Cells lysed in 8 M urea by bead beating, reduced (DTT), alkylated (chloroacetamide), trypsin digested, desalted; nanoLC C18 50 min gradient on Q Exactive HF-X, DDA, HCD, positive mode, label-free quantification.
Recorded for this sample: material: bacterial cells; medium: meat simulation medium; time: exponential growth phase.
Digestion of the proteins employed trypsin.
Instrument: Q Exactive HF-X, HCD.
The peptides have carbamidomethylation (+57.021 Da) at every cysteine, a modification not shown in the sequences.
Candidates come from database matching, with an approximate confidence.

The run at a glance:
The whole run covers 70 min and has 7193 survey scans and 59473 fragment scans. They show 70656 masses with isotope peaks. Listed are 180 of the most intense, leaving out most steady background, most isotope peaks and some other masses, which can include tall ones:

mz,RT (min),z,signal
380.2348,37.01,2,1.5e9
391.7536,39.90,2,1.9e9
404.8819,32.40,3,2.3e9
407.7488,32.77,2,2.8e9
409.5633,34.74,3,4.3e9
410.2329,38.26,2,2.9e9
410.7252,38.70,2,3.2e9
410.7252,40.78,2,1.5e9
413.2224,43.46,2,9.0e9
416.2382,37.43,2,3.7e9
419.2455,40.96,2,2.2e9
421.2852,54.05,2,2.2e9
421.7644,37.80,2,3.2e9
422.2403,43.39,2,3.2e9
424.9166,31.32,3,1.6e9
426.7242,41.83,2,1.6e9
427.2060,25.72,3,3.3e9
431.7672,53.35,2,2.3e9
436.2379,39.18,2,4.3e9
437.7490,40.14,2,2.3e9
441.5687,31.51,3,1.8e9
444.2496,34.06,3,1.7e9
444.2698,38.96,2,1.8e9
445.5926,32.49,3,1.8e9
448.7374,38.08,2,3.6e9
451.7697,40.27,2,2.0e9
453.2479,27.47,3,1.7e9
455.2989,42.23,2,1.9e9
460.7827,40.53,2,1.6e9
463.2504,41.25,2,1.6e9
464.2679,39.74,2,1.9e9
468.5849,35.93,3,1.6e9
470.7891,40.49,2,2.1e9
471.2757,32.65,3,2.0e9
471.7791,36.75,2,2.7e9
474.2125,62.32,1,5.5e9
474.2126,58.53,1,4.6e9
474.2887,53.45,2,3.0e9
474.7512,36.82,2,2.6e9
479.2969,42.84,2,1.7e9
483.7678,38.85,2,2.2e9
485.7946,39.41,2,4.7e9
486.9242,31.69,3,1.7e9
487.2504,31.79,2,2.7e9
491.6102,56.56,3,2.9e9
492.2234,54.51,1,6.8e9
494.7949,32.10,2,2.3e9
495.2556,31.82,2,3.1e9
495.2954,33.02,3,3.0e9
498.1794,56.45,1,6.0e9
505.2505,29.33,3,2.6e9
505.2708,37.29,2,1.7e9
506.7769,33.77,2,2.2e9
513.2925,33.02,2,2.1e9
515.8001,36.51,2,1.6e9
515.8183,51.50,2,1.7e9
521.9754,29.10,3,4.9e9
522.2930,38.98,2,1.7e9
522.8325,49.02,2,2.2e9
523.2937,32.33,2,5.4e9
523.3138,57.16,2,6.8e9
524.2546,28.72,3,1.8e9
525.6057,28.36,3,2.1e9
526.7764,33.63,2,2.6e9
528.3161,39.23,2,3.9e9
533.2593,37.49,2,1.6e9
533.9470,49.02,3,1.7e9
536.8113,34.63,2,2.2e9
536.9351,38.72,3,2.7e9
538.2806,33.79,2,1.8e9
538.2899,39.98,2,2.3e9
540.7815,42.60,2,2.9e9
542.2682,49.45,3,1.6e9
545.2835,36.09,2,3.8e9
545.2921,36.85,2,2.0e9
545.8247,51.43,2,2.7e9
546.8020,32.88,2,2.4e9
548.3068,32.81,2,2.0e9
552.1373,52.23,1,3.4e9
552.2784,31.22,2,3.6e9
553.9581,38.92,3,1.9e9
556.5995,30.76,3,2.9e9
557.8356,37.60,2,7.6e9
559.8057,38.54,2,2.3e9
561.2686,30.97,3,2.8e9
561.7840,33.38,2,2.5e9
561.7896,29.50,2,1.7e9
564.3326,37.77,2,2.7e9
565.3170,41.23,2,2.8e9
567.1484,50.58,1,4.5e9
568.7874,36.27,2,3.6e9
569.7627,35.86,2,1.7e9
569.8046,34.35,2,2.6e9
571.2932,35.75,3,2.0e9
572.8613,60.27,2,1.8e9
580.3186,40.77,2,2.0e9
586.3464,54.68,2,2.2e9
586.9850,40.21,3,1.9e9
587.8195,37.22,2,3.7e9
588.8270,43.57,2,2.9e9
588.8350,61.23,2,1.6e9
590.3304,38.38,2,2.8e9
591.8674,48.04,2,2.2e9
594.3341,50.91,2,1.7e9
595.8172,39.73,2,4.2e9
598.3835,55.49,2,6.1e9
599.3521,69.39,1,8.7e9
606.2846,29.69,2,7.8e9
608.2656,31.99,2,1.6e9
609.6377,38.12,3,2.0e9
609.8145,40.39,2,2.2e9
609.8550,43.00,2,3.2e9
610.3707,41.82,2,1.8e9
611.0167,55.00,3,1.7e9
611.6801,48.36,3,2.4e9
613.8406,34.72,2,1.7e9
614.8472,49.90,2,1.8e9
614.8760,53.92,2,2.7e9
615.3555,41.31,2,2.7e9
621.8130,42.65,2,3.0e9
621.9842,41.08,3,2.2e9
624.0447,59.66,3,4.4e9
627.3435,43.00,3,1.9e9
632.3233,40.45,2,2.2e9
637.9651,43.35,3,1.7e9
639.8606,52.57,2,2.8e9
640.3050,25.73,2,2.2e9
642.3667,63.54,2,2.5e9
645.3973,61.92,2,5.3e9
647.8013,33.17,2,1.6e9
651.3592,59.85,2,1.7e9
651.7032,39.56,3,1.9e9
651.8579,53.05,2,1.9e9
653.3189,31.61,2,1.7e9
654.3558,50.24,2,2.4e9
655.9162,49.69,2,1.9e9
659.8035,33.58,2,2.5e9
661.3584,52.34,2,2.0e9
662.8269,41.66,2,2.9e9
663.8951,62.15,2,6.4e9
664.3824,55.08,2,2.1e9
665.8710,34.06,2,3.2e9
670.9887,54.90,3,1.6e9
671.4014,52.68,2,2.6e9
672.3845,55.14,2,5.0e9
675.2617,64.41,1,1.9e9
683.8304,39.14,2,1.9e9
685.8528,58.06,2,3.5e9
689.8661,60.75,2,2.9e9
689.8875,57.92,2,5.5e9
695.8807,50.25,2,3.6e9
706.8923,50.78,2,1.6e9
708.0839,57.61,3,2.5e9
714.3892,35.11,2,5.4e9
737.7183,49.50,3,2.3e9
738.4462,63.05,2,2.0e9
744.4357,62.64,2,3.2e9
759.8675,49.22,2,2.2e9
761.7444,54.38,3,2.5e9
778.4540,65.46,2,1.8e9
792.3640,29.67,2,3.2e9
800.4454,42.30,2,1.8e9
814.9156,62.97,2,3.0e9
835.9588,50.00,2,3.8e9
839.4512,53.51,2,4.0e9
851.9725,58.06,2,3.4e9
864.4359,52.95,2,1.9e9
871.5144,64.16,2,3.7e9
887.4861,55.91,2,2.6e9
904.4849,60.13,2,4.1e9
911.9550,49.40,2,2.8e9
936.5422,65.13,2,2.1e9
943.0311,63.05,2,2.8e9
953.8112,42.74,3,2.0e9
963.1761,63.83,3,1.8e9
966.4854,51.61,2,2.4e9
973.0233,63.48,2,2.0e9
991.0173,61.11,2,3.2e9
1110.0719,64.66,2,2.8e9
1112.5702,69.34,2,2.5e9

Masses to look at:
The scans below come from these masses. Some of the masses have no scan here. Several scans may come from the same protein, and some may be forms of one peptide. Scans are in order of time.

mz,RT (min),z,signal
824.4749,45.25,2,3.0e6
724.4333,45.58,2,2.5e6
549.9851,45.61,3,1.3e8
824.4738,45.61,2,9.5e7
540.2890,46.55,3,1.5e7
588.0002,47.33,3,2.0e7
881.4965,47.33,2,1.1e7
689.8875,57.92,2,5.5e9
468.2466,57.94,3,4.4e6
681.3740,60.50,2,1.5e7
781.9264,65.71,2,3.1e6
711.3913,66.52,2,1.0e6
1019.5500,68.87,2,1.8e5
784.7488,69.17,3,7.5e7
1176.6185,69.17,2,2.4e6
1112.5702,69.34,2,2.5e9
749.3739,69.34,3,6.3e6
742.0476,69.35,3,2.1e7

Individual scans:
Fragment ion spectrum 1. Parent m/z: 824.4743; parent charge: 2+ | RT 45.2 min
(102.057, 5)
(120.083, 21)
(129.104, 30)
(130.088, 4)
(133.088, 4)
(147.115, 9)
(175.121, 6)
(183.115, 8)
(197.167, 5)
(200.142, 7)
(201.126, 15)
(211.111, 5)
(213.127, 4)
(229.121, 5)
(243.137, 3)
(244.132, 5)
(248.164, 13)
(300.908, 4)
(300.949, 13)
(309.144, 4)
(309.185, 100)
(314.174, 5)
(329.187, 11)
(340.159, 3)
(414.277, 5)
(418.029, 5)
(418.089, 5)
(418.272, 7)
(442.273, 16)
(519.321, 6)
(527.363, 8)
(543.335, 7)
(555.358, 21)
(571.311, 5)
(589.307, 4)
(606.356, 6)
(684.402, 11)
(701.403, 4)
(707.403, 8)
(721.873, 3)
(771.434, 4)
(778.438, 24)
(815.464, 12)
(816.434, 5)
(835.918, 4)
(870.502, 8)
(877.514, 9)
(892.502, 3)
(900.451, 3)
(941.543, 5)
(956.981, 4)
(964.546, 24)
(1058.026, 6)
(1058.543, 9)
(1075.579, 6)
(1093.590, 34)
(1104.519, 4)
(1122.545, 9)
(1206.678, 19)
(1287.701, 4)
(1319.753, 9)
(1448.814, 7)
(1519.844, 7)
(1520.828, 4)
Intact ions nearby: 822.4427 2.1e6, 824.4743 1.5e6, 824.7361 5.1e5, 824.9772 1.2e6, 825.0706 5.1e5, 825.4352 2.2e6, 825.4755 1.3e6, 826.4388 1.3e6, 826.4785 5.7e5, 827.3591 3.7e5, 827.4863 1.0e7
Ion assignments: 147.115 y1 +K; 248.164 y2 +T; 418.272 y4 +GL; 519.321 y5 +T; 606.356 y6 +S; 707.403 y7 +T; 778.438 y8 +A; 877.514 y9 +V; 964.546 y10 +S; 1093.590 y11 +E; 1206.678 y12 +I; 1319.753 y13 +L; 1448.814 y14 +E; 1519.844 y15 +A; 200.142 b2 +KA; 329.187 b3 +E; 442.273 b4 +L; 555.358 b5 +I; 684.402 b6 +E; 771.434 b7 +S; 870.502 b8 +V; 941.543 b9 +A; 1287.701 b13; 129.104 y1-H2O; 130.088 y1-NH3; 1075.579 y11-H2O; 183.115 b2-NH3; 414.277 a4; 527.363 a5; 815.464 prec-H2O^2; 243.137 int EL; 314.174 int AEL; 102.057 immonium E
Proposed peptide: KAELIESVATSTGLTK
Match confidence: near certain
Other possibilities: -
From: DNA-binding protein HU (CKN69_10455, A0A2R8A0F1)

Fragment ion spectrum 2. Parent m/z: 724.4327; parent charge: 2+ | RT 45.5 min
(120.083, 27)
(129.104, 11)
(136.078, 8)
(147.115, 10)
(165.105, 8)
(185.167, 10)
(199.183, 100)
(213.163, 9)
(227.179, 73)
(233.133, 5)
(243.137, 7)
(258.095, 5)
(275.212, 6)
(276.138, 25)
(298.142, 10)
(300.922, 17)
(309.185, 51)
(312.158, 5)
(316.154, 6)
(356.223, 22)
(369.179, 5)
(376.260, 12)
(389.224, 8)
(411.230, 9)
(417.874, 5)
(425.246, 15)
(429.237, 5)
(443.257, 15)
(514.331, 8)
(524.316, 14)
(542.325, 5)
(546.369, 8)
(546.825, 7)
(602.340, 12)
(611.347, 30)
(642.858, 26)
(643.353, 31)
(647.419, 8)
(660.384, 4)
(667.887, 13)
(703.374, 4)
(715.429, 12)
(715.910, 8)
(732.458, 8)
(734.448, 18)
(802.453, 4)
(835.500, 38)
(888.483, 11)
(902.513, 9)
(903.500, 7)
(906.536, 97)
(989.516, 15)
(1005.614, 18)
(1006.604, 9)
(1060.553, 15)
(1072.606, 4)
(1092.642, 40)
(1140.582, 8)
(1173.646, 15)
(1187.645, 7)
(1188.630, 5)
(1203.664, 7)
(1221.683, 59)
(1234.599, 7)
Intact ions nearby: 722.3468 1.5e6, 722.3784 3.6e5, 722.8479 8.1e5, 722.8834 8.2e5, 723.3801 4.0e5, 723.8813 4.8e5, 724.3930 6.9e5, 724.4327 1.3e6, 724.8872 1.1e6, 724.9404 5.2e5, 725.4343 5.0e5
Ion assignments: 147.115 y1 +K; 275.212 y2 +K; 376.260 y3 +T; 546.369 y5 +GL; 647.419 y6 +T; 734.448 y7 +S; 835.500 y8 +T; 906.536 y9 +A; 1005.614 y10 +V; 1092.642 y11 +S; 546.825 y11^2; 1221.683 y12 +E; 611.347 y12^2; 667.887 y13^2 +I; 227.179 b2 +LI; 356.223 b3 +E; 443.257 b4 +S; 542.325 b5 +V; 1072.606 b11; 1173.646 b12 +T; 129.104 y1-H2O; 1203.664 y12-H2O; 602.340 y12-H2O^2; 425.246 b4-H2O; 524.316 b5-H2O; 642.858 b13-NH3^2; 199.183 a2; 514.331 a5; 715.429 prec-H2O^2; 243.137 int IE; 298.142 int ESV-H2O; 316.154 int ESV
Proposed peptide: LIESVATSTGLTKK
Match confidence: near certain
Other possibilities: -
From: DNA-binding protein HU (CKN69_10455, A0A2R8A0F1)

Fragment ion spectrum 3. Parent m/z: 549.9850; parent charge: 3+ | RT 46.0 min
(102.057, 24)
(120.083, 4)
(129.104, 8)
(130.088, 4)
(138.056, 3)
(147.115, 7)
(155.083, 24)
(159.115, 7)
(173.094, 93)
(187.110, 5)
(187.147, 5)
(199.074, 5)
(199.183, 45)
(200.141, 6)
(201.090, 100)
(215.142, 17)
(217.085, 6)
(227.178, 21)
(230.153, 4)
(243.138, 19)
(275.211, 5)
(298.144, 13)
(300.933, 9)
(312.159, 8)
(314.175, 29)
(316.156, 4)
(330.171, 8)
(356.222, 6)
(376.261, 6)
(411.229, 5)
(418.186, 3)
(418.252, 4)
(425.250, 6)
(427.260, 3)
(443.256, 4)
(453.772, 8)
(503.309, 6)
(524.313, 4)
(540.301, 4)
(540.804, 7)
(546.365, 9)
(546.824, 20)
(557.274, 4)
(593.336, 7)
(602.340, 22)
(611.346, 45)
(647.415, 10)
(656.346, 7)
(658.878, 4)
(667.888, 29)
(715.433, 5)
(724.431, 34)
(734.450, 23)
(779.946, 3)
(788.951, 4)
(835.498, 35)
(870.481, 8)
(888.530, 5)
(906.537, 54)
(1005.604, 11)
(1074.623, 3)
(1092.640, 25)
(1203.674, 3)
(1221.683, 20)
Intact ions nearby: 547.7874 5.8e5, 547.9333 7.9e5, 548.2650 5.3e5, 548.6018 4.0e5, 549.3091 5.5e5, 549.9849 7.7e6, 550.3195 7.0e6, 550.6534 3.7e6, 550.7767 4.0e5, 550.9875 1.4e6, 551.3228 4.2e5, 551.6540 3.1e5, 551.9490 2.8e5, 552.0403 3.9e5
Against scan 2, the neutral mass is about 200.08 Da heavier. The two peak together, so the shorter may have broken off the longer in the ion source. Shared peaks include scan 2's y8, y9, y10, y11, y11^2, y12, y12^2 and y13^2. Shifted by that mass: that scan's b2 to 427.260 (b4 here).
Ion assignments: 147.115 y1 +K; 275.211 y2 +K; 376.261 y3 +T; 546.365 y5 +GL; 647.415 y6 +T; 734.450 y7 +S; 835.498 y8 +T; 418.252 y8^2; 906.537 y9 +A; 453.772 y9^2; 1005.604 y10 +V; 503.309 y10^2; 1092.640 y11 +S; 546.824 y11^2; 1221.683 y12 +E; 611.346 y12^2; 667.888 y13^2 +I; 724.431 y14^2 +L; 788.951 y15^2 +E; 201.090 b2 +AE; 314.175 b3 +L; 427.260 b4 +I; 129.104 y1-H2O; 130.088 y1-NH3; 888.530 y9-H2O; 1074.623 y11-H2O; 1203.674 y12-H2O; 602.340 y12-H2O^2; 658.878 y13-H2O^2; 779.946 y15-H2O^2; 173.094 a2; 159.115 int SV-CO; 187.110 int SV; 187.147 int LT-CO; 199.074 int ES-H2O; 199.183 int LI-CO; 215.142 int LT; 217.085 int ES; 227.178 int LI; 230.153 int TK; 243.138 int EL; 298.144 int ESV-H2O; 312.159 int IES-H2O; 316.156 int ESV; 330.171 int IES; 356.222 int ELI; 443.256 int LIES; 102.057 immonium E
Proposed peptide: AELIESVATSTGLTKK
Match confidence: near certain
Other possibilities: -
From: DNA-binding protein HU (CKN69_10455, A0A2R8A0F1)

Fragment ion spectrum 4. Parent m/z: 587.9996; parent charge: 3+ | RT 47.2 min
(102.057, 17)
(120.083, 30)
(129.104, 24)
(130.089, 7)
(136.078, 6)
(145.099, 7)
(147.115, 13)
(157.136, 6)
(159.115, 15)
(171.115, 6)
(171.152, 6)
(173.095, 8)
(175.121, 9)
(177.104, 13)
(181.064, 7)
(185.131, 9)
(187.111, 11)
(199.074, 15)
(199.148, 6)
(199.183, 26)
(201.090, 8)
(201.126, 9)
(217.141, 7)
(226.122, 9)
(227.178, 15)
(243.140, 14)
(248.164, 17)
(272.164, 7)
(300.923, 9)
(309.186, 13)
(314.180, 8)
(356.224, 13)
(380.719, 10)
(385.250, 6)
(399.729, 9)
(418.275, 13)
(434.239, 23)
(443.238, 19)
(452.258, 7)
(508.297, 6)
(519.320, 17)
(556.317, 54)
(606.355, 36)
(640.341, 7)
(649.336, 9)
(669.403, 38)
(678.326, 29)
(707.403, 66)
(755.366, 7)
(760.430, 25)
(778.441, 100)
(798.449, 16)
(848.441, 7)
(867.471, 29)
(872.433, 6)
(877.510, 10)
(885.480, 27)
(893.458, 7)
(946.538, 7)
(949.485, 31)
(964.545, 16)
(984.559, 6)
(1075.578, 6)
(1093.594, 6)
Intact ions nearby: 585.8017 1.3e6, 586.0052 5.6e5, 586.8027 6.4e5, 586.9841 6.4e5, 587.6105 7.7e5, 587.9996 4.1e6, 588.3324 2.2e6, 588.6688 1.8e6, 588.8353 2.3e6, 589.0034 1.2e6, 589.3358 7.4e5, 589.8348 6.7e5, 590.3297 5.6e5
Compared with scan 1, the neutral mass is about 114.04 Da heavier. The peaks in common include that scan's y4, y5, y6, y7, y8, y9, y10 and y11. Moved by the same mass: scan 1's b4 to 556.317 (b5 here), b5 to 669.403 (b6 here), b6 to 798.449 (b7 here), b7 to 885.480 (b8 here), b8 to 984.559 (b9 here).
Ion assignments: 147.115 y1 +K; 248.164 y2 +T; 418.275 y4 +GL; 519.320 y5 +T; 606.355 y6 +S; 707.403 y7 +T; 778.441 y8 +A; 877.510 y9 +V; 964.545 y10 +S; 1093.594 y11 +E; 556.317 b5; 669.403 b6 +I; 798.449 b7 +E; 399.729 b7^2; 885.480 b8 +S; 984.559 b9 +V; 129.104 y1-H2O; 130.089 y1-NH3; 201.126 y4-NH3^2; 760.430 y8-H2O; 380.719 y8-H2O^2; 946.538 y10-H2O; 1075.578 y11-H2O; 226.122 b2-NH3; 867.471 b8-H2O; 434.239 b8-H2O^2; 145.099 int AT-CO; 159.115 int SV-CO; 171.115 int VA; 173.095 int AT; 187.111 int SV; 199.183 int LI-CO; 201.090 int AE; 227.178 int LI; 272.164 int VAT; 356.224 int ELI; 102.057 immonium E
Proposed peptide: NKAELIESVATSTGLTK
Match confidence: near certain
Other possibilities: -
From: DNA-binding protein HU (CKN69_10455, A0A2R8A0F1)

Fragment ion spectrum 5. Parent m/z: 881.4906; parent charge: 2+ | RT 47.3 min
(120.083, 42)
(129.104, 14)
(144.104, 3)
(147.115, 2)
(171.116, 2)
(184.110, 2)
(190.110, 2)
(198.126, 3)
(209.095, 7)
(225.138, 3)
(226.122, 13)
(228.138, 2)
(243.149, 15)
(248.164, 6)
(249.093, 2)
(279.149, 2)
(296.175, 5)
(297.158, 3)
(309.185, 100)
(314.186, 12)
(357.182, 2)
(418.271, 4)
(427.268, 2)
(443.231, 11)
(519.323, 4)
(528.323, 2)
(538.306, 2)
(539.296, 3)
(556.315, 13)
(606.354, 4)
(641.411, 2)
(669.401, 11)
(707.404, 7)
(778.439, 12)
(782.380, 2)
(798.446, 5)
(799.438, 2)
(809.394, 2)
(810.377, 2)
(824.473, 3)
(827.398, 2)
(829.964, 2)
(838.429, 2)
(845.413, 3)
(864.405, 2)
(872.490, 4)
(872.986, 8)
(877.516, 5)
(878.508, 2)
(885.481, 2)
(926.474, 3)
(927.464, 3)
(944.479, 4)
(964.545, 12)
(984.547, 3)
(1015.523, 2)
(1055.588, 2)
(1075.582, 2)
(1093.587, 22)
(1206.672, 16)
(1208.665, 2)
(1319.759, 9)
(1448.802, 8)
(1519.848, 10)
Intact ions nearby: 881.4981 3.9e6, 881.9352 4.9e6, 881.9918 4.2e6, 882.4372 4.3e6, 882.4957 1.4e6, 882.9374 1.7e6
Same neutral mass as scan 4, in a different charge state and at about the same time. Recurring here: that scan's y4, y5, y6, y7, y8, y9, y10 and y11.
Ion assignments: 147.115 y1 +K; 248.164 y2 +T; 418.271 y4 +GL; 519.323 y5 +T; 606.354 y6 +S; 707.404 y7 +T; 778.439 y8 +A; 877.516 y9 +V; 964.545 y10 +S; 1093.587 y11 +E; 1206.672 y12 +I; 1319.759 y13 +L; 1448.802 y14 +E; 1519.848 y15 +A; 824.473 y16^2 +K; 243.149 b2 +NK; 314.186 b3 +A; 443.231 b4 +E; 556.315 b5 +L; 669.401 b6 +I; 798.446 b7 +E; 885.481 b8 +S; 984.547 b9 +V; 1055.588 b10 +A; 129.104 y1-H2O; 1075.582 y11-H2O; 225.138 b2-H2O; 226.122 b2-NH3; 296.175 b3-H2O; 297.158 b3-NH3; 538.306 b5-H2O; 799.438 b16-H2O^2; 528.323 a5; 641.411 a6; 872.490 prec-H2O^2; 872.986 prec-NH3^2; 171.116 int VA
Proposed peptide: NKAELIESVATSTGLTK
Match confidence: near certain
Other possibilities: -
From: DNA-binding protein HU (CKN69_10455, A0A2R8A0F1)

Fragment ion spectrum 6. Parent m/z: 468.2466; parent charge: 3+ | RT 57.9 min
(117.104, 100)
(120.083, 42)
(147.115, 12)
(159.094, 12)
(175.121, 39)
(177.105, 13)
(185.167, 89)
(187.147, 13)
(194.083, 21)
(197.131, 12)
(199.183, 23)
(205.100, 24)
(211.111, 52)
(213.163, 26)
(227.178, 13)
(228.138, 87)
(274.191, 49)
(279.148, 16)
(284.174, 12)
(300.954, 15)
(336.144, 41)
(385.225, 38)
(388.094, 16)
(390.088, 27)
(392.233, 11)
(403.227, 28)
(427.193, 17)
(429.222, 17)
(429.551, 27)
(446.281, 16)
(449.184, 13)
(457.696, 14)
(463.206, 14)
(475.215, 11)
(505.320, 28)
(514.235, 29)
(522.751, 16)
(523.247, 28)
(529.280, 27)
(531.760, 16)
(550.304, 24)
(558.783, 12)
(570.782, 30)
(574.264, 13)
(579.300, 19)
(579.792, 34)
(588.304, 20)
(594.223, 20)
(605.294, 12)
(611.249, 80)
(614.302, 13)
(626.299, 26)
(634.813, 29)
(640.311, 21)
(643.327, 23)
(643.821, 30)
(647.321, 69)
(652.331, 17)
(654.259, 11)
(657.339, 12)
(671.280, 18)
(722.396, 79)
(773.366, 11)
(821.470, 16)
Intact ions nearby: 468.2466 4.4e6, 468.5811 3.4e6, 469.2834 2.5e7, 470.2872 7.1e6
Ion assignments: 175.121 y1 +R; 274.191 y2 +V; 427.193 y3 +E[+23.9581]; 574.264 y4 +F; 475.215 y8^2; 531.760 y9^2 +I; 588.304 y10^2 +L; 652.331 y11^2 +Q; 228.138 b2 +VQ; 671.280 y5-NH3; 336.144 y5-NH3^2; 522.751 y9-H2O^2; 523.247 y9-NH3^2; 579.300 y10-H2O^2; 579.792 y10-NH3^2; 643.327 y11-H2O^2; 643.821 y11-NH3^2; 211.111 b2-NH3; 120.083 immonium F
Proposed peptide: VQLIGFGNFEVR with an aluminium ion in place of three protons (+23.958 Da) (unlocalised)
Match confidence: very likely
Other possibilities: -
From: DNA-binding protein HU (CKN69_10455, A0A2R8A0F1)

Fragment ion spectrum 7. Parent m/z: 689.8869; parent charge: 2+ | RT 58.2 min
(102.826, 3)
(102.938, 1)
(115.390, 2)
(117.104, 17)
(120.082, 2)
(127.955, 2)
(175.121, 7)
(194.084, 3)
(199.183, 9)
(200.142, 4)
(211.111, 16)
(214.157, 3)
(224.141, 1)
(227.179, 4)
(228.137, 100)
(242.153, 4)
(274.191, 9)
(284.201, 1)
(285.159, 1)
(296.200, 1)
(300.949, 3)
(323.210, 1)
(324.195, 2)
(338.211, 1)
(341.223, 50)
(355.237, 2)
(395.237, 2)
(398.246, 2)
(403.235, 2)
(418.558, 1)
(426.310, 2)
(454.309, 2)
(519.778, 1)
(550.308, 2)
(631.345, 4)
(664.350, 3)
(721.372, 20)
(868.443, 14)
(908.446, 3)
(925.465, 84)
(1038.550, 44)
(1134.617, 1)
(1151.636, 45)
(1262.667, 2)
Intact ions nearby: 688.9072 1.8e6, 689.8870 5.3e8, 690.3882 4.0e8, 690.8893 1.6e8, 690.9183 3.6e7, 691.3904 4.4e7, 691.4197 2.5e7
Relative to scan 6, the neutral mass is about 23.96 Da lighter. Shared peaks include that scan's b2, y1 and y2. Moved by the same mass, divided by the ion's charge: that scan's y3 to 403.235, y4 to 550.308, y9^2 to 519.778.
Ion assignments: 175.121 y1 +R; 274.191 y2 +V; 403.235 y3 +E; 550.308 y4 +F; 664.350 y5 +N; 721.372 y6 +G; 868.443 y7 +F; 925.465 y8 +G; 1038.550 y9 +I; 519.778 y9^2; 1151.636 y10 +L; 228.137 b2 +VQ; 341.223 b3 +L; 454.309 b4 +I; 908.446 y8-NH3; 1134.617 y10-NH3; 1262.667 y11-NH3; 631.345 y11-H2O^2; 211.111 b2-NH3; 323.210 b3-H2O; 324.195 b3-NH3; 200.142 a2; 426.310 a4; 199.183 int LI-CO; 214.157 int QL-CO; 227.179 int LI; 242.153 int QL; 284.201 int LIG; 355.237 int QLI; 120.082 immonium F
Proposed peptide: VQLIGFGNFEVR
Match confidence: near certain
Other possibilities: -
From: DNA-binding protein HU (CKN69_10455, A0A2R8A0F1)

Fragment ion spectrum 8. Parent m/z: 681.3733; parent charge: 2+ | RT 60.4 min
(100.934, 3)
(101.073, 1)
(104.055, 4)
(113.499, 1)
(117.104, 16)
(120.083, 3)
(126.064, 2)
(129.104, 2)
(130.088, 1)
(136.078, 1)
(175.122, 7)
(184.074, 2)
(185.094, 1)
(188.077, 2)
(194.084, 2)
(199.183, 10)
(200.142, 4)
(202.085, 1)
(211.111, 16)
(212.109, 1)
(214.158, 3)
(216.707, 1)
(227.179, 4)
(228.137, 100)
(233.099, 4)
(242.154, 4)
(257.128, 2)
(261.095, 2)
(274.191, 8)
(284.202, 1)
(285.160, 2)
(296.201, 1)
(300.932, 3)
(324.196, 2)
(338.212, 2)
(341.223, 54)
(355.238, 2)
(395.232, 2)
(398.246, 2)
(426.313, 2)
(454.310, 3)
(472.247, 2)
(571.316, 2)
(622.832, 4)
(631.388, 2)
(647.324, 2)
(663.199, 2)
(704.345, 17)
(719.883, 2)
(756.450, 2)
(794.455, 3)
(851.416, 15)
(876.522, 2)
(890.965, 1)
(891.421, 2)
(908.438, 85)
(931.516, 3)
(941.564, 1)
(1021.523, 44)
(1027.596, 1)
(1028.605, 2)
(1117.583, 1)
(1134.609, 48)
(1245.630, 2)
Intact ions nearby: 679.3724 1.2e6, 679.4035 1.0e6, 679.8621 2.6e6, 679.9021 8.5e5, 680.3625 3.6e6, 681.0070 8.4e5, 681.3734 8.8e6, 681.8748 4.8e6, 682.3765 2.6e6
Compared with scan 7, the neutral mass is about 17.03 Da lighter. Shared peaks include scan 7's b2, b3, b4, y1 and y2. Moved by the same mass: scan 7's y5 to 647.324, y6 to 704.345, y7 to 851.416, y8 to 908.438, y9 to 1021.523.
Ion assignments: 175.122 y1 +R; 274.191 y2 +V; 647.324 y5 +N[-17.0265]FE; 704.345 y6 +G; 851.416 y7 +F; 908.438 y8 +G; 1021.523 y9 +I; 1134.609 y10 +L; 228.137 b2 +VQ; 341.223 b3 +L; 454.310 b4 +I; 1117.583 y10-NH3; 622.832 y11-H2O^2; 211.111 b2-NH3; 324.196 b3-NH3; 200.142 a2; 426.313 a4; 199.183 int LI-CO; 214.158 int QL-CO; 227.179 int LI; 242.154 int QL; 284.202 int LIG; 355.238 int QLI; 101.073 immonium Q; 120.083 immonium F
Proposed peptide: VQLIGFGN[-17.0265]FEVR
Match confidence: likely
Other possibilities: -
From: DNA-binding protein HU (CKN69_10455, A0A2R8A0F1), if the peptide is right

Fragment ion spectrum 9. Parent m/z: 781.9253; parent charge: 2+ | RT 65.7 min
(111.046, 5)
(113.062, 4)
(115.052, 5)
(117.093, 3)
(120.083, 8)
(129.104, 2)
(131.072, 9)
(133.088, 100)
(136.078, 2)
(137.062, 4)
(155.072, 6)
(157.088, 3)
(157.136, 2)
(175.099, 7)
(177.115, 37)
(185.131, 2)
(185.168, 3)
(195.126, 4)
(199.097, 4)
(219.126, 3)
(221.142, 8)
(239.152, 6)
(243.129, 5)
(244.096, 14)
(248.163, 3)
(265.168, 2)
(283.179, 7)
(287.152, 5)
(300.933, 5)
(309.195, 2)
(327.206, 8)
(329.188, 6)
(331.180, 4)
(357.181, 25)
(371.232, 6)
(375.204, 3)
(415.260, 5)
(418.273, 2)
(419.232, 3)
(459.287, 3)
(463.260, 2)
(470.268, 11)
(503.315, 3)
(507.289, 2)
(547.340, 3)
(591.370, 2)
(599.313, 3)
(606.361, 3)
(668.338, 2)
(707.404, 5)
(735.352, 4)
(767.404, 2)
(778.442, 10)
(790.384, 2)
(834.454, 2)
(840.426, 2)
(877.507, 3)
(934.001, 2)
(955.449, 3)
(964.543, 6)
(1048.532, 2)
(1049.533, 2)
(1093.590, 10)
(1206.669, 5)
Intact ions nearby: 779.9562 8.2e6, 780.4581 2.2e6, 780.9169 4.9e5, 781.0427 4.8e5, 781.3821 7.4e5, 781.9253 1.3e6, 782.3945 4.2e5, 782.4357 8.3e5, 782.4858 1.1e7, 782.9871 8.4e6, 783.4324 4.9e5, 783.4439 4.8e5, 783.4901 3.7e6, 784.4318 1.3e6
Compared with scan 1, the neutral mass is about 85.10 Da lighter. The peaks in common include that scan's y4, y6, y7, y8, y9, y10, y11 and y12. Shifted by that mass: that scan's b3 to 244.096 (b2 here), b4 to 357.181 (b3 here), b5 to 470.268 (b4 here), b6 to 599.313 (b5 here).
Ion assignments: 248.163 y2 +TK; 418.273 y4 +GL; 606.361 y6 +ST; 707.404 y7 +T; 778.442 y8 +A; 877.507 y9 +V; 964.543 y10 +S; 1093.590 y11 +E; 1206.669 y12 +I; 115.052 b1 +[+43.0058]-A; 244.096 b2 +E; 357.181 b3 +L; 470.268 b4 +I; 599.313 b5 +E; 129.104 y1-H2O; 668.338 b6-H2O; 767.404 b7-H2O; 329.188 a3
Proposed peptide: [+43.0058]-AELIESVATSTGLTK
Match confidence: very likely
Other possibilities: -
From: DNA-binding protein HU (CKN69_10455, A0A2R8A0F1)

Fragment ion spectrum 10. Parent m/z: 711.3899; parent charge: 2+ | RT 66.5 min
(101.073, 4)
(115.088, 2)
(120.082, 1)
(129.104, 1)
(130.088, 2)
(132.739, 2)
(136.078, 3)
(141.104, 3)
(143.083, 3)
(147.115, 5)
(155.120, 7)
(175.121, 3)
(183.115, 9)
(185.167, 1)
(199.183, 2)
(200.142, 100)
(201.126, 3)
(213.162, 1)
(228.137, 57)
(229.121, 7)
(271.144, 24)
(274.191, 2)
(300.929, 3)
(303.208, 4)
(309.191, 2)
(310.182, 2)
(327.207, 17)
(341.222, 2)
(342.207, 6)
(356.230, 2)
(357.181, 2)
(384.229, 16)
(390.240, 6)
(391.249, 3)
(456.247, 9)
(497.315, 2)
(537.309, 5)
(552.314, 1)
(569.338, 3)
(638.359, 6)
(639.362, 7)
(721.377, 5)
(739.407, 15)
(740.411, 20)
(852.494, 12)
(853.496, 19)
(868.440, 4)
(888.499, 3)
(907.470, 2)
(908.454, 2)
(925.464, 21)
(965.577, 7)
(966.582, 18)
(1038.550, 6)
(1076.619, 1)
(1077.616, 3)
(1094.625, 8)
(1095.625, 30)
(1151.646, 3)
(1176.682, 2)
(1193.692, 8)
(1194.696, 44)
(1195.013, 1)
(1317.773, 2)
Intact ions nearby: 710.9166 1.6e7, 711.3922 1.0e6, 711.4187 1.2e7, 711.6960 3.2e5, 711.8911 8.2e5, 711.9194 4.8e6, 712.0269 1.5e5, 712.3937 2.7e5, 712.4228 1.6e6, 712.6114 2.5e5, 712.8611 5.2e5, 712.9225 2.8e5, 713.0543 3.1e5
Against scan 7, the neutral mass is about 43.01 Da heavier. The peaks in common include scan 7's y1, y2, y6, y7, y8, y9 and y10. Shifted by that mass: scan 7's b2 to 271.144, b3 to 384.229, b4 to 497.315.
Ion assignments: 175.121 y1 +R; 274.191 y2 +V; 721.377 y6; 868.440 y7 +F; 925.464 y8 +G; 1038.550 y9 +I; 1151.646 y10 +L; 143.083 b1 +[+43.0058]-V; 271.144 b2 +Q; 384.229 b3 +L; 497.315 b4 +I; 537.309 b5-NH3; 115.088 a1; 356.230 a3; 101.073 immonium Q; 120.082 immonium F
Proposed peptide: [+43.0058]-VQLIGFGNFEVR
Match confidence: very likely
Other possibilities: -
From: DNA-binding protein HU (CKN69_10455, A0A2R8A0F1)

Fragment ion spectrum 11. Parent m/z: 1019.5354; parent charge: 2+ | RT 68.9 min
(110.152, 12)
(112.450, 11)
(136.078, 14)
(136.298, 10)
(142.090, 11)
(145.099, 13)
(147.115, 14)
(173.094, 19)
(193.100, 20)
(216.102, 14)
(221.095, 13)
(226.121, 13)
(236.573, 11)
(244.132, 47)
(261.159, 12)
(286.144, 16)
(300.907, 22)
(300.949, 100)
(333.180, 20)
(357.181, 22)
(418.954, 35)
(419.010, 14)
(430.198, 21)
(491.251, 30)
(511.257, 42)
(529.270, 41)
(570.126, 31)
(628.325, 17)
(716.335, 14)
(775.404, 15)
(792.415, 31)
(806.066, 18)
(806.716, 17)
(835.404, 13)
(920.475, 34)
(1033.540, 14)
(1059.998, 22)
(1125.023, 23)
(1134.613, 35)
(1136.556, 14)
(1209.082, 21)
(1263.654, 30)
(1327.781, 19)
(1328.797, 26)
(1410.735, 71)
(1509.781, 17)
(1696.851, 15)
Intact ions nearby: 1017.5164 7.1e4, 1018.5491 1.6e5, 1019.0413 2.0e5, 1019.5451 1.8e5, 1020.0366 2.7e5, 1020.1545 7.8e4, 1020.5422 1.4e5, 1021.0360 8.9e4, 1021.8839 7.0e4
Ion assignments: 147.115 y1 +K; 333.180 y3 +GE; 491.251 y5 +SA; 792.415 y8 +STL; 920.475 y9 +Q; 1134.613 y11 +TI; 1263.654 y12 +E; 1410.735 y13 +F; 1509.781 y14 +V; 173.094 b2 +TA; 244.132 b3 +A; 529.270 b6 +VDA; 628.325 b7 +V; 775.404 b8 +F; 226.121 b3-H2O; 511.257 b6-H2O; 145.099 a2; 216.102 int QS; 286.144 int AVD; 357.181 int AAVD
Proposed peptide: TAAVDAVFETIQSTLSAGEK
Match confidence: near certain
Other possibilities: -
From: DNA-binding protein HU (CKN69_10455, A0A2R8A0F1)

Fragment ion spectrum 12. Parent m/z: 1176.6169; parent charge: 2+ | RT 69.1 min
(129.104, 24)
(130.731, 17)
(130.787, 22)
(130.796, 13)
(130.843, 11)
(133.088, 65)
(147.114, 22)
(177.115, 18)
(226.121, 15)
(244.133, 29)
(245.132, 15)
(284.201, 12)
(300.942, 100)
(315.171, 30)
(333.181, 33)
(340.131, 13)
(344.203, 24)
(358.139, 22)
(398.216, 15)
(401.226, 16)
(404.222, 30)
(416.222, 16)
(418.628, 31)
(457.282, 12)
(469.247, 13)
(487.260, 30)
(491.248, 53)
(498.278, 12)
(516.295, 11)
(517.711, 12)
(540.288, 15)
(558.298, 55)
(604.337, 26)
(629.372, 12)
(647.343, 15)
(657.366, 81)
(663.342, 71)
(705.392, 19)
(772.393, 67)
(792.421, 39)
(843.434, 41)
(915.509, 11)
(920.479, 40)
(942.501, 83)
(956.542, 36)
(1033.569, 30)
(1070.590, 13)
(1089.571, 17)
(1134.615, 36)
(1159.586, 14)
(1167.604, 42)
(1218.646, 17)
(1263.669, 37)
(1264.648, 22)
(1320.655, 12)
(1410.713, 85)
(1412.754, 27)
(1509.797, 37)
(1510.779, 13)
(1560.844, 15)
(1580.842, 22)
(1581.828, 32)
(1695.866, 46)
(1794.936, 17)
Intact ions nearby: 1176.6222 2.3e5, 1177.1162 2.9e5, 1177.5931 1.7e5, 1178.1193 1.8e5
Against scan 11, this peptide measures about 314.16 Da heavier. Recurring here: scan 11's y1, y3, y5, y8, y9, y11, y12 and y14. Shifted by that mass: scan 11's b2 to 487.260 (b5 here), b3 to 558.298 (b6 here), b6 to 843.434 (b9 here), b7 to 942.501 (b10 here), b8 to 1089.571 (b11 here).
Ion assignments: 147.114 y1 +K; 333.181 y3 +GE; 404.222 y4 +A; 491.248 y5 +S; 604.337 y6 +L; 705.392 y7 +T; 792.421 y8 +S; 920.479 y9 +Q; 1033.569 y10 +I; 1134.615 y11 +T; 1263.669 y12 +E; 1509.797 y14 +VF; 1580.842 y15 +A; 1695.866 y16 +D; 1794.936 y17 +V; 244.133 b2 +KD; 315.171 b3 +A; 416.222 b4 +T; 487.260 b5 +A; 558.298 b6 +A; 657.366 b7 +V; 772.393 b8 +D; 843.434 b9 +A; 942.501 b10 +V; 1089.571 b11 +F; 129.104 y1-H2O; 226.121 b2-H2O; 469.247 b5-H2O; 540.288 b6-H2O; 629.372 a7; 1167.604 prec-H2O^2
Proposed peptide: KDATAAVDAVFETIQSTLSAGEK
Match confidence: near certain
Other possibilities: -
From: DNA-binding protein HU (CKN69_10455, A0A2R8A0F1)

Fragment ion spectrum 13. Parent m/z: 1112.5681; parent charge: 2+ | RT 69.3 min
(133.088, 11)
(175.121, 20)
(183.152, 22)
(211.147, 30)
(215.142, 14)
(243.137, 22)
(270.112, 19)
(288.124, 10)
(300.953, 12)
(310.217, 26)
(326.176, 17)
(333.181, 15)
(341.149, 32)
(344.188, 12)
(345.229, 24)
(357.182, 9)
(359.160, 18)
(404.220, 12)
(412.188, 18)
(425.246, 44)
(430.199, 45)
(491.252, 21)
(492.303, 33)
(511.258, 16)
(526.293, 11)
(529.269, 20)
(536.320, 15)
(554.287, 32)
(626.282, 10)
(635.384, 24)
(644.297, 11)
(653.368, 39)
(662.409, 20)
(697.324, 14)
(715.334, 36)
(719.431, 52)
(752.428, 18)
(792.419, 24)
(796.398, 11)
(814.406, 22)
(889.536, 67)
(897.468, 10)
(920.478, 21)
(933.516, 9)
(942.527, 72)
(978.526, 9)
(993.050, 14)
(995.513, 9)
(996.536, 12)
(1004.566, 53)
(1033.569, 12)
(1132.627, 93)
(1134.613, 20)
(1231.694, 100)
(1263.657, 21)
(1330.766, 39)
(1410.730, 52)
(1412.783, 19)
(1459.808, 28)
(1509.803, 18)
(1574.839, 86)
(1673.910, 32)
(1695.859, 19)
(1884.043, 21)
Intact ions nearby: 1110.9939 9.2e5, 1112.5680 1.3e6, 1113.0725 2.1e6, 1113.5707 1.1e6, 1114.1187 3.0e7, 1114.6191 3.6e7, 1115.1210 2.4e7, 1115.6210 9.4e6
Relative to scan 12, this peptide measures about 128.10 Da lighter. Shared peaks include that scan's y5, y8, y9, y10, y11, y12, y14 and y16. Shifted by that mass: scan 12's b4 to 288.124 (b3 here), b5 to 359.160 (b4 here), b6 to 430.199 (b5 here), b7 to 529.269 (b6 here), b8 to 644.297 (b7 here).
Ion assignments: 333.181 y3 +GEK; 404.220 y4 +A; 491.252 y5 +S; 792.419 y8 +STL; 920.478 y9 +Q; 1033.569 y10 +I; 1134.613 y11 +T; 1263.657 y12 +E; 1410.730 y13 +F; 1509.803 y14 +V; 1695.859 y16 +DA; 288.124 b3 +DAT; 359.160 b4 +A; 430.199 b5 +A; 529.269 b6 +V; 644.297 b7 +D; 715.334 b8 +A; 814.406 b9 +V; 270.112 b3-H2O; 341.149 b4-H2O; 412.188 b5-H2O; 511.258 b6-H2O; 626.282 b7-H2O; 697.324 b8-H2O; 796.398 b9-H2O; 326.176 int ETI-H2O; 344.188 int ETI; 357.182 int AAVD
Proposed peptide: DATAAVDAVFETIQSTLSAGEK
Match confidence: near certain
Other possibilities: -
From: DNA-binding protein HU (CKN69_10455, A0A2R8A0F1)

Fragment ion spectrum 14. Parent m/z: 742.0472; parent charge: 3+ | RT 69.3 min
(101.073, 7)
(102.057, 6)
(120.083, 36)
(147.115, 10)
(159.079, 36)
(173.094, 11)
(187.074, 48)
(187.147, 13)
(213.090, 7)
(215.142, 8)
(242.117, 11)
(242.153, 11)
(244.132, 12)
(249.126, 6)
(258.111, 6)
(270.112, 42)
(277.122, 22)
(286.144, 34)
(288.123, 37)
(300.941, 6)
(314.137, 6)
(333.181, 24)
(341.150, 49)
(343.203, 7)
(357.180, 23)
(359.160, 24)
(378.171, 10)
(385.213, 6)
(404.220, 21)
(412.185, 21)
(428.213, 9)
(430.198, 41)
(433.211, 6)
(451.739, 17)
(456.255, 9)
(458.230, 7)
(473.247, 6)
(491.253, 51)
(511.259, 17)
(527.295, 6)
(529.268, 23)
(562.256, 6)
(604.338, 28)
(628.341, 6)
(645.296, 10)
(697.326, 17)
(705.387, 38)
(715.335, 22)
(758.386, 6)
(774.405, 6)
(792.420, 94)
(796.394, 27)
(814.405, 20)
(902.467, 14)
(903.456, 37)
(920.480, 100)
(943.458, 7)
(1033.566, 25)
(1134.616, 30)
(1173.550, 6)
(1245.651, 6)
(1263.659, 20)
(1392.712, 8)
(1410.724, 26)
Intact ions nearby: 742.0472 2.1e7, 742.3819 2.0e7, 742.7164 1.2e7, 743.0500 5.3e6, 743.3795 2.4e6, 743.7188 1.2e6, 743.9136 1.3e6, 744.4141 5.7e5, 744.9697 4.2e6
Same neutral mass as scan 13, in a different charge state and at about the same time. Recurring here: that scan's y4, y5, y8, y9, y10, y11, y12 and y13.
Ion assignments: 147.115 y1 +K; 333.181 y3 +GE; 404.220 y4 +A; 491.253 y5 +S; 604.338 y6 +L; 705.387 y7 +T; 792.420 y8 +S; 920.480 y9 +Q; 1033.566 y10 +I; 1134.616 y11 +T; 1263.659 y12 +E; 1410.724 y13 +F; 187.074 b2 +DA; 288.123 b3 +T; 359.160 b4 +A; 430.198 b5 +A; 529.268 b6 +V; 715.335 b8 +DA; 814.405 b9 +V; 774.405 y8-H2O; 902.467 y9-H2O; 903.456 y9-NH3; 451.739 y9-H2O^2; 1245.651 y12-H2O; 1392.712 y13-H2O; 270.112 b3-H2O; 341.150 b4-H2O; 412.185 b5-H2O; 511.259 b6-H2O; 697.326 b8-H2O; 796.394 b9-H2O; 943.458 b10-H2O; 1173.550 b12-H2O; 159.079 a2; 173.094 int AT; 187.147 int TI-CO; 215.142 int TI; 242.153 int IQ; 244.132 int ATA; 249.126 int FE-CO; 258.111 int AGE; 277.122 int FE; 286.144 int AVD; 343.203 int TIQ; 357.180 int AAVD; 378.171 int FET; 385.213 int VDAV; 433.211 int DAVF; 101.073 immonium Q; 102.057 immonium E; 120.083 immonium F
Proposed peptide: DATAAVDAVFETIQSTLSAGEK
Match confidence: near certain
Other possibilities: -
From: DNA-binding protein HU (CKN69_10455, A0A2R8A0F1)

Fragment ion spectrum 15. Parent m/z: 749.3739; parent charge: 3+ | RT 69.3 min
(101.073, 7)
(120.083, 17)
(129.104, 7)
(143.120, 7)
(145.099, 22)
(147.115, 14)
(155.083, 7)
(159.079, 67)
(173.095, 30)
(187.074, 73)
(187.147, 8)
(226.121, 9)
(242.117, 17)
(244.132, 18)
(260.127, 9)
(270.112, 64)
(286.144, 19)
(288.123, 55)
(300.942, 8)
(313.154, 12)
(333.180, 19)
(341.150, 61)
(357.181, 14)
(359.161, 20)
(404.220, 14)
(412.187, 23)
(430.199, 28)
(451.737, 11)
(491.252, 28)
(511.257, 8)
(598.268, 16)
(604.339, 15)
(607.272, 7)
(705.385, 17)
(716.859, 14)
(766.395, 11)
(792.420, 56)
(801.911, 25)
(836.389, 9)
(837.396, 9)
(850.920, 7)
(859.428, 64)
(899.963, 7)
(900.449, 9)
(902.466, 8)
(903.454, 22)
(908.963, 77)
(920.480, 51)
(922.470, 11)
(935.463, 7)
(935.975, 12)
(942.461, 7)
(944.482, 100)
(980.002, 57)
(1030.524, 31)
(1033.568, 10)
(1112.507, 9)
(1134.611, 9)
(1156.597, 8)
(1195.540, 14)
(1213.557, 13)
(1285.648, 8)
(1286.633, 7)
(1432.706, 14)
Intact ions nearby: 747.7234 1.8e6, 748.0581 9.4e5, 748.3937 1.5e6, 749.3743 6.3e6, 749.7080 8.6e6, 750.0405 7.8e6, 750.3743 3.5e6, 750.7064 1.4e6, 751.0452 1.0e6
Relative to scan 13, this peptide measures about 21.98 Da heavier. Shared peaks include that scan's b5, y3, y4, y5, y8, y9, y10 and y11. Moved by the same mass: that scan's y12 to 1285.648, y13 to 1432.706.
Ion assignments: 147.115 y1 +K; 333.180 y3 +GE; 404.220 y4 +A; 491.252 y5 +S; 604.339 y6 +L; 705.385 y7 +T; 792.420 y8 +S; 920.480 y9 +Q; 1033.568 y10 +I; 1134.611 y11 +T; 1285.648 y12 +E[+21.9819]; 1432.706 y13 +F; 716.859 y13^2; 766.395 y14^2 +V; 801.911 y15^2 +A; 859.428 y16^2 +D; 908.963 y17^2 +V; 944.482 y18^2 +A; 980.002 y19^2 +A; 1030.524 y20^2 +T; 187.074 b2 +DA; 288.123 b3 +T; 359.161 b4 +A; 430.199 b5 +A; 1112.507 b11; 1213.557 b12 +T; 129.104 y1-H2O; 902.466 y9-H2O; 903.454 y9-NH3; 451.737 y9-H2O^2; 850.920 y16-NH3^2; 899.963 y17-H2O^2; 900.449 y17-NH3^2; 935.975 y18-NH3^2; 270.112 b3-H2O; 341.150 b4-H2O; 412.187 b5-H2O; 511.257 b6-H2O; 1195.540 b12-H2O; 159.079 a2; 260.127 a3; 145.099 int AT-CO; 155.083 int AT-H2O; 173.095 int AT; 226.121 int ATA-H2O; 244.132 int ATA; 286.144 int AVD; 357.181 int AAVD; 101.073 immonium Q; 120.083 immonium F
Proposed peptide: DATAAVDAVFETIQSTLSAGEK with a sodium ion in place of a proton (+21.982 Da) (unlocalised)
Match confidence: very likely
Other possibilities: -
From: DNA-binding protein HU (CKN69_10455, A0A2R8A0F1)

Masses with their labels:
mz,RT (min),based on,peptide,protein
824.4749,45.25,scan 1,KAELIESVATSTGLTK,DNA-binding protein HU (A0A2R8A0F1)
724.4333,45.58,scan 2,LIESVATSTGLTKK,DNA-binding protein HU (A0A2R8A0F1)
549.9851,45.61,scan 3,AELIESVATSTGLTKK,DNA-binding protein HU (A0A2R8A0F1)
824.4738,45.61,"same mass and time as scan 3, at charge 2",AELIESVATSTGLTKK,DNA-binding protein HU (A0A2R8A0F1)
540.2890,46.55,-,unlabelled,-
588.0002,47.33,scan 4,NKAELIESVATSTGLTK,DNA-binding protein HU (A0A2R8A0F1)
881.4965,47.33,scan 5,NKAELIESVATSTGLTK,DNA-binding protein HU (A0A2R8A0F1)
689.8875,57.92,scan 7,VQLIGFGNFEVR,DNA-binding protein HU (A0A2R8A0F1)
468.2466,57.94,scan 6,"VQLIGFGNFEVR plus an aluminium ion in place of three protons (+23.958 Da), site not determined",DNA-binding protein HU (A0A2R8A0F1)
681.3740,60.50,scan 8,VQLIGFGN[-17.0265]FEVR (uncertain),"DNA-binding protein HU (A0A2R8A0F1), if the peptide is right"
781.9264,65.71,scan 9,[+43.0058]-AELIESVATSTGLTK,DNA-binding protein HU (A0A2R8A0F1)
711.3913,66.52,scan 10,[+43.0058]-VQLIGFGNFEVR,DNA-binding protein HU (A0A2R8A0F1)
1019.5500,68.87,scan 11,TAAVDAVFETIQSTLSAGEK,DNA-binding protein HU (A0A2R8A0F1)
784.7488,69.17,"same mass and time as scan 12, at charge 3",KDATAAVDAVFETIQSTLSAGEK,DNA-binding protein HU (A0A2R8A0F1)
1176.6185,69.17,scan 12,KDATAAVDAVFETIQSTLSAGEK,DNA-binding protein HU (A0A2R8A0F1)
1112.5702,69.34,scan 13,DATAAVDAVFETIQSTLSAGEK,DNA-binding protein HU (A0A2R8A0F1)
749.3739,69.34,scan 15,"DATAAVDAVFETIQSTLSAGEK plus a sodium ion in place of a proton (+21.982 Da), site not determined",DNA-binding protein HU (A0A2R8A0F1)
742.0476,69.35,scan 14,DATAAVDAVFETIQSTLSAGEK,DNA-binding protein HU (A0A2R8A0F1)

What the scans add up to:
- Scans 1, 2, 3, 4, 5, 6, 7, 9, 10, 11, 12, 13, 14 and 15: 9 peptides of DNA-binding protein HU (CKN69_10455, A0A2R8A0F1). These scans cover residues 3-54 of its 91 residues. Scan 8 may belong here too.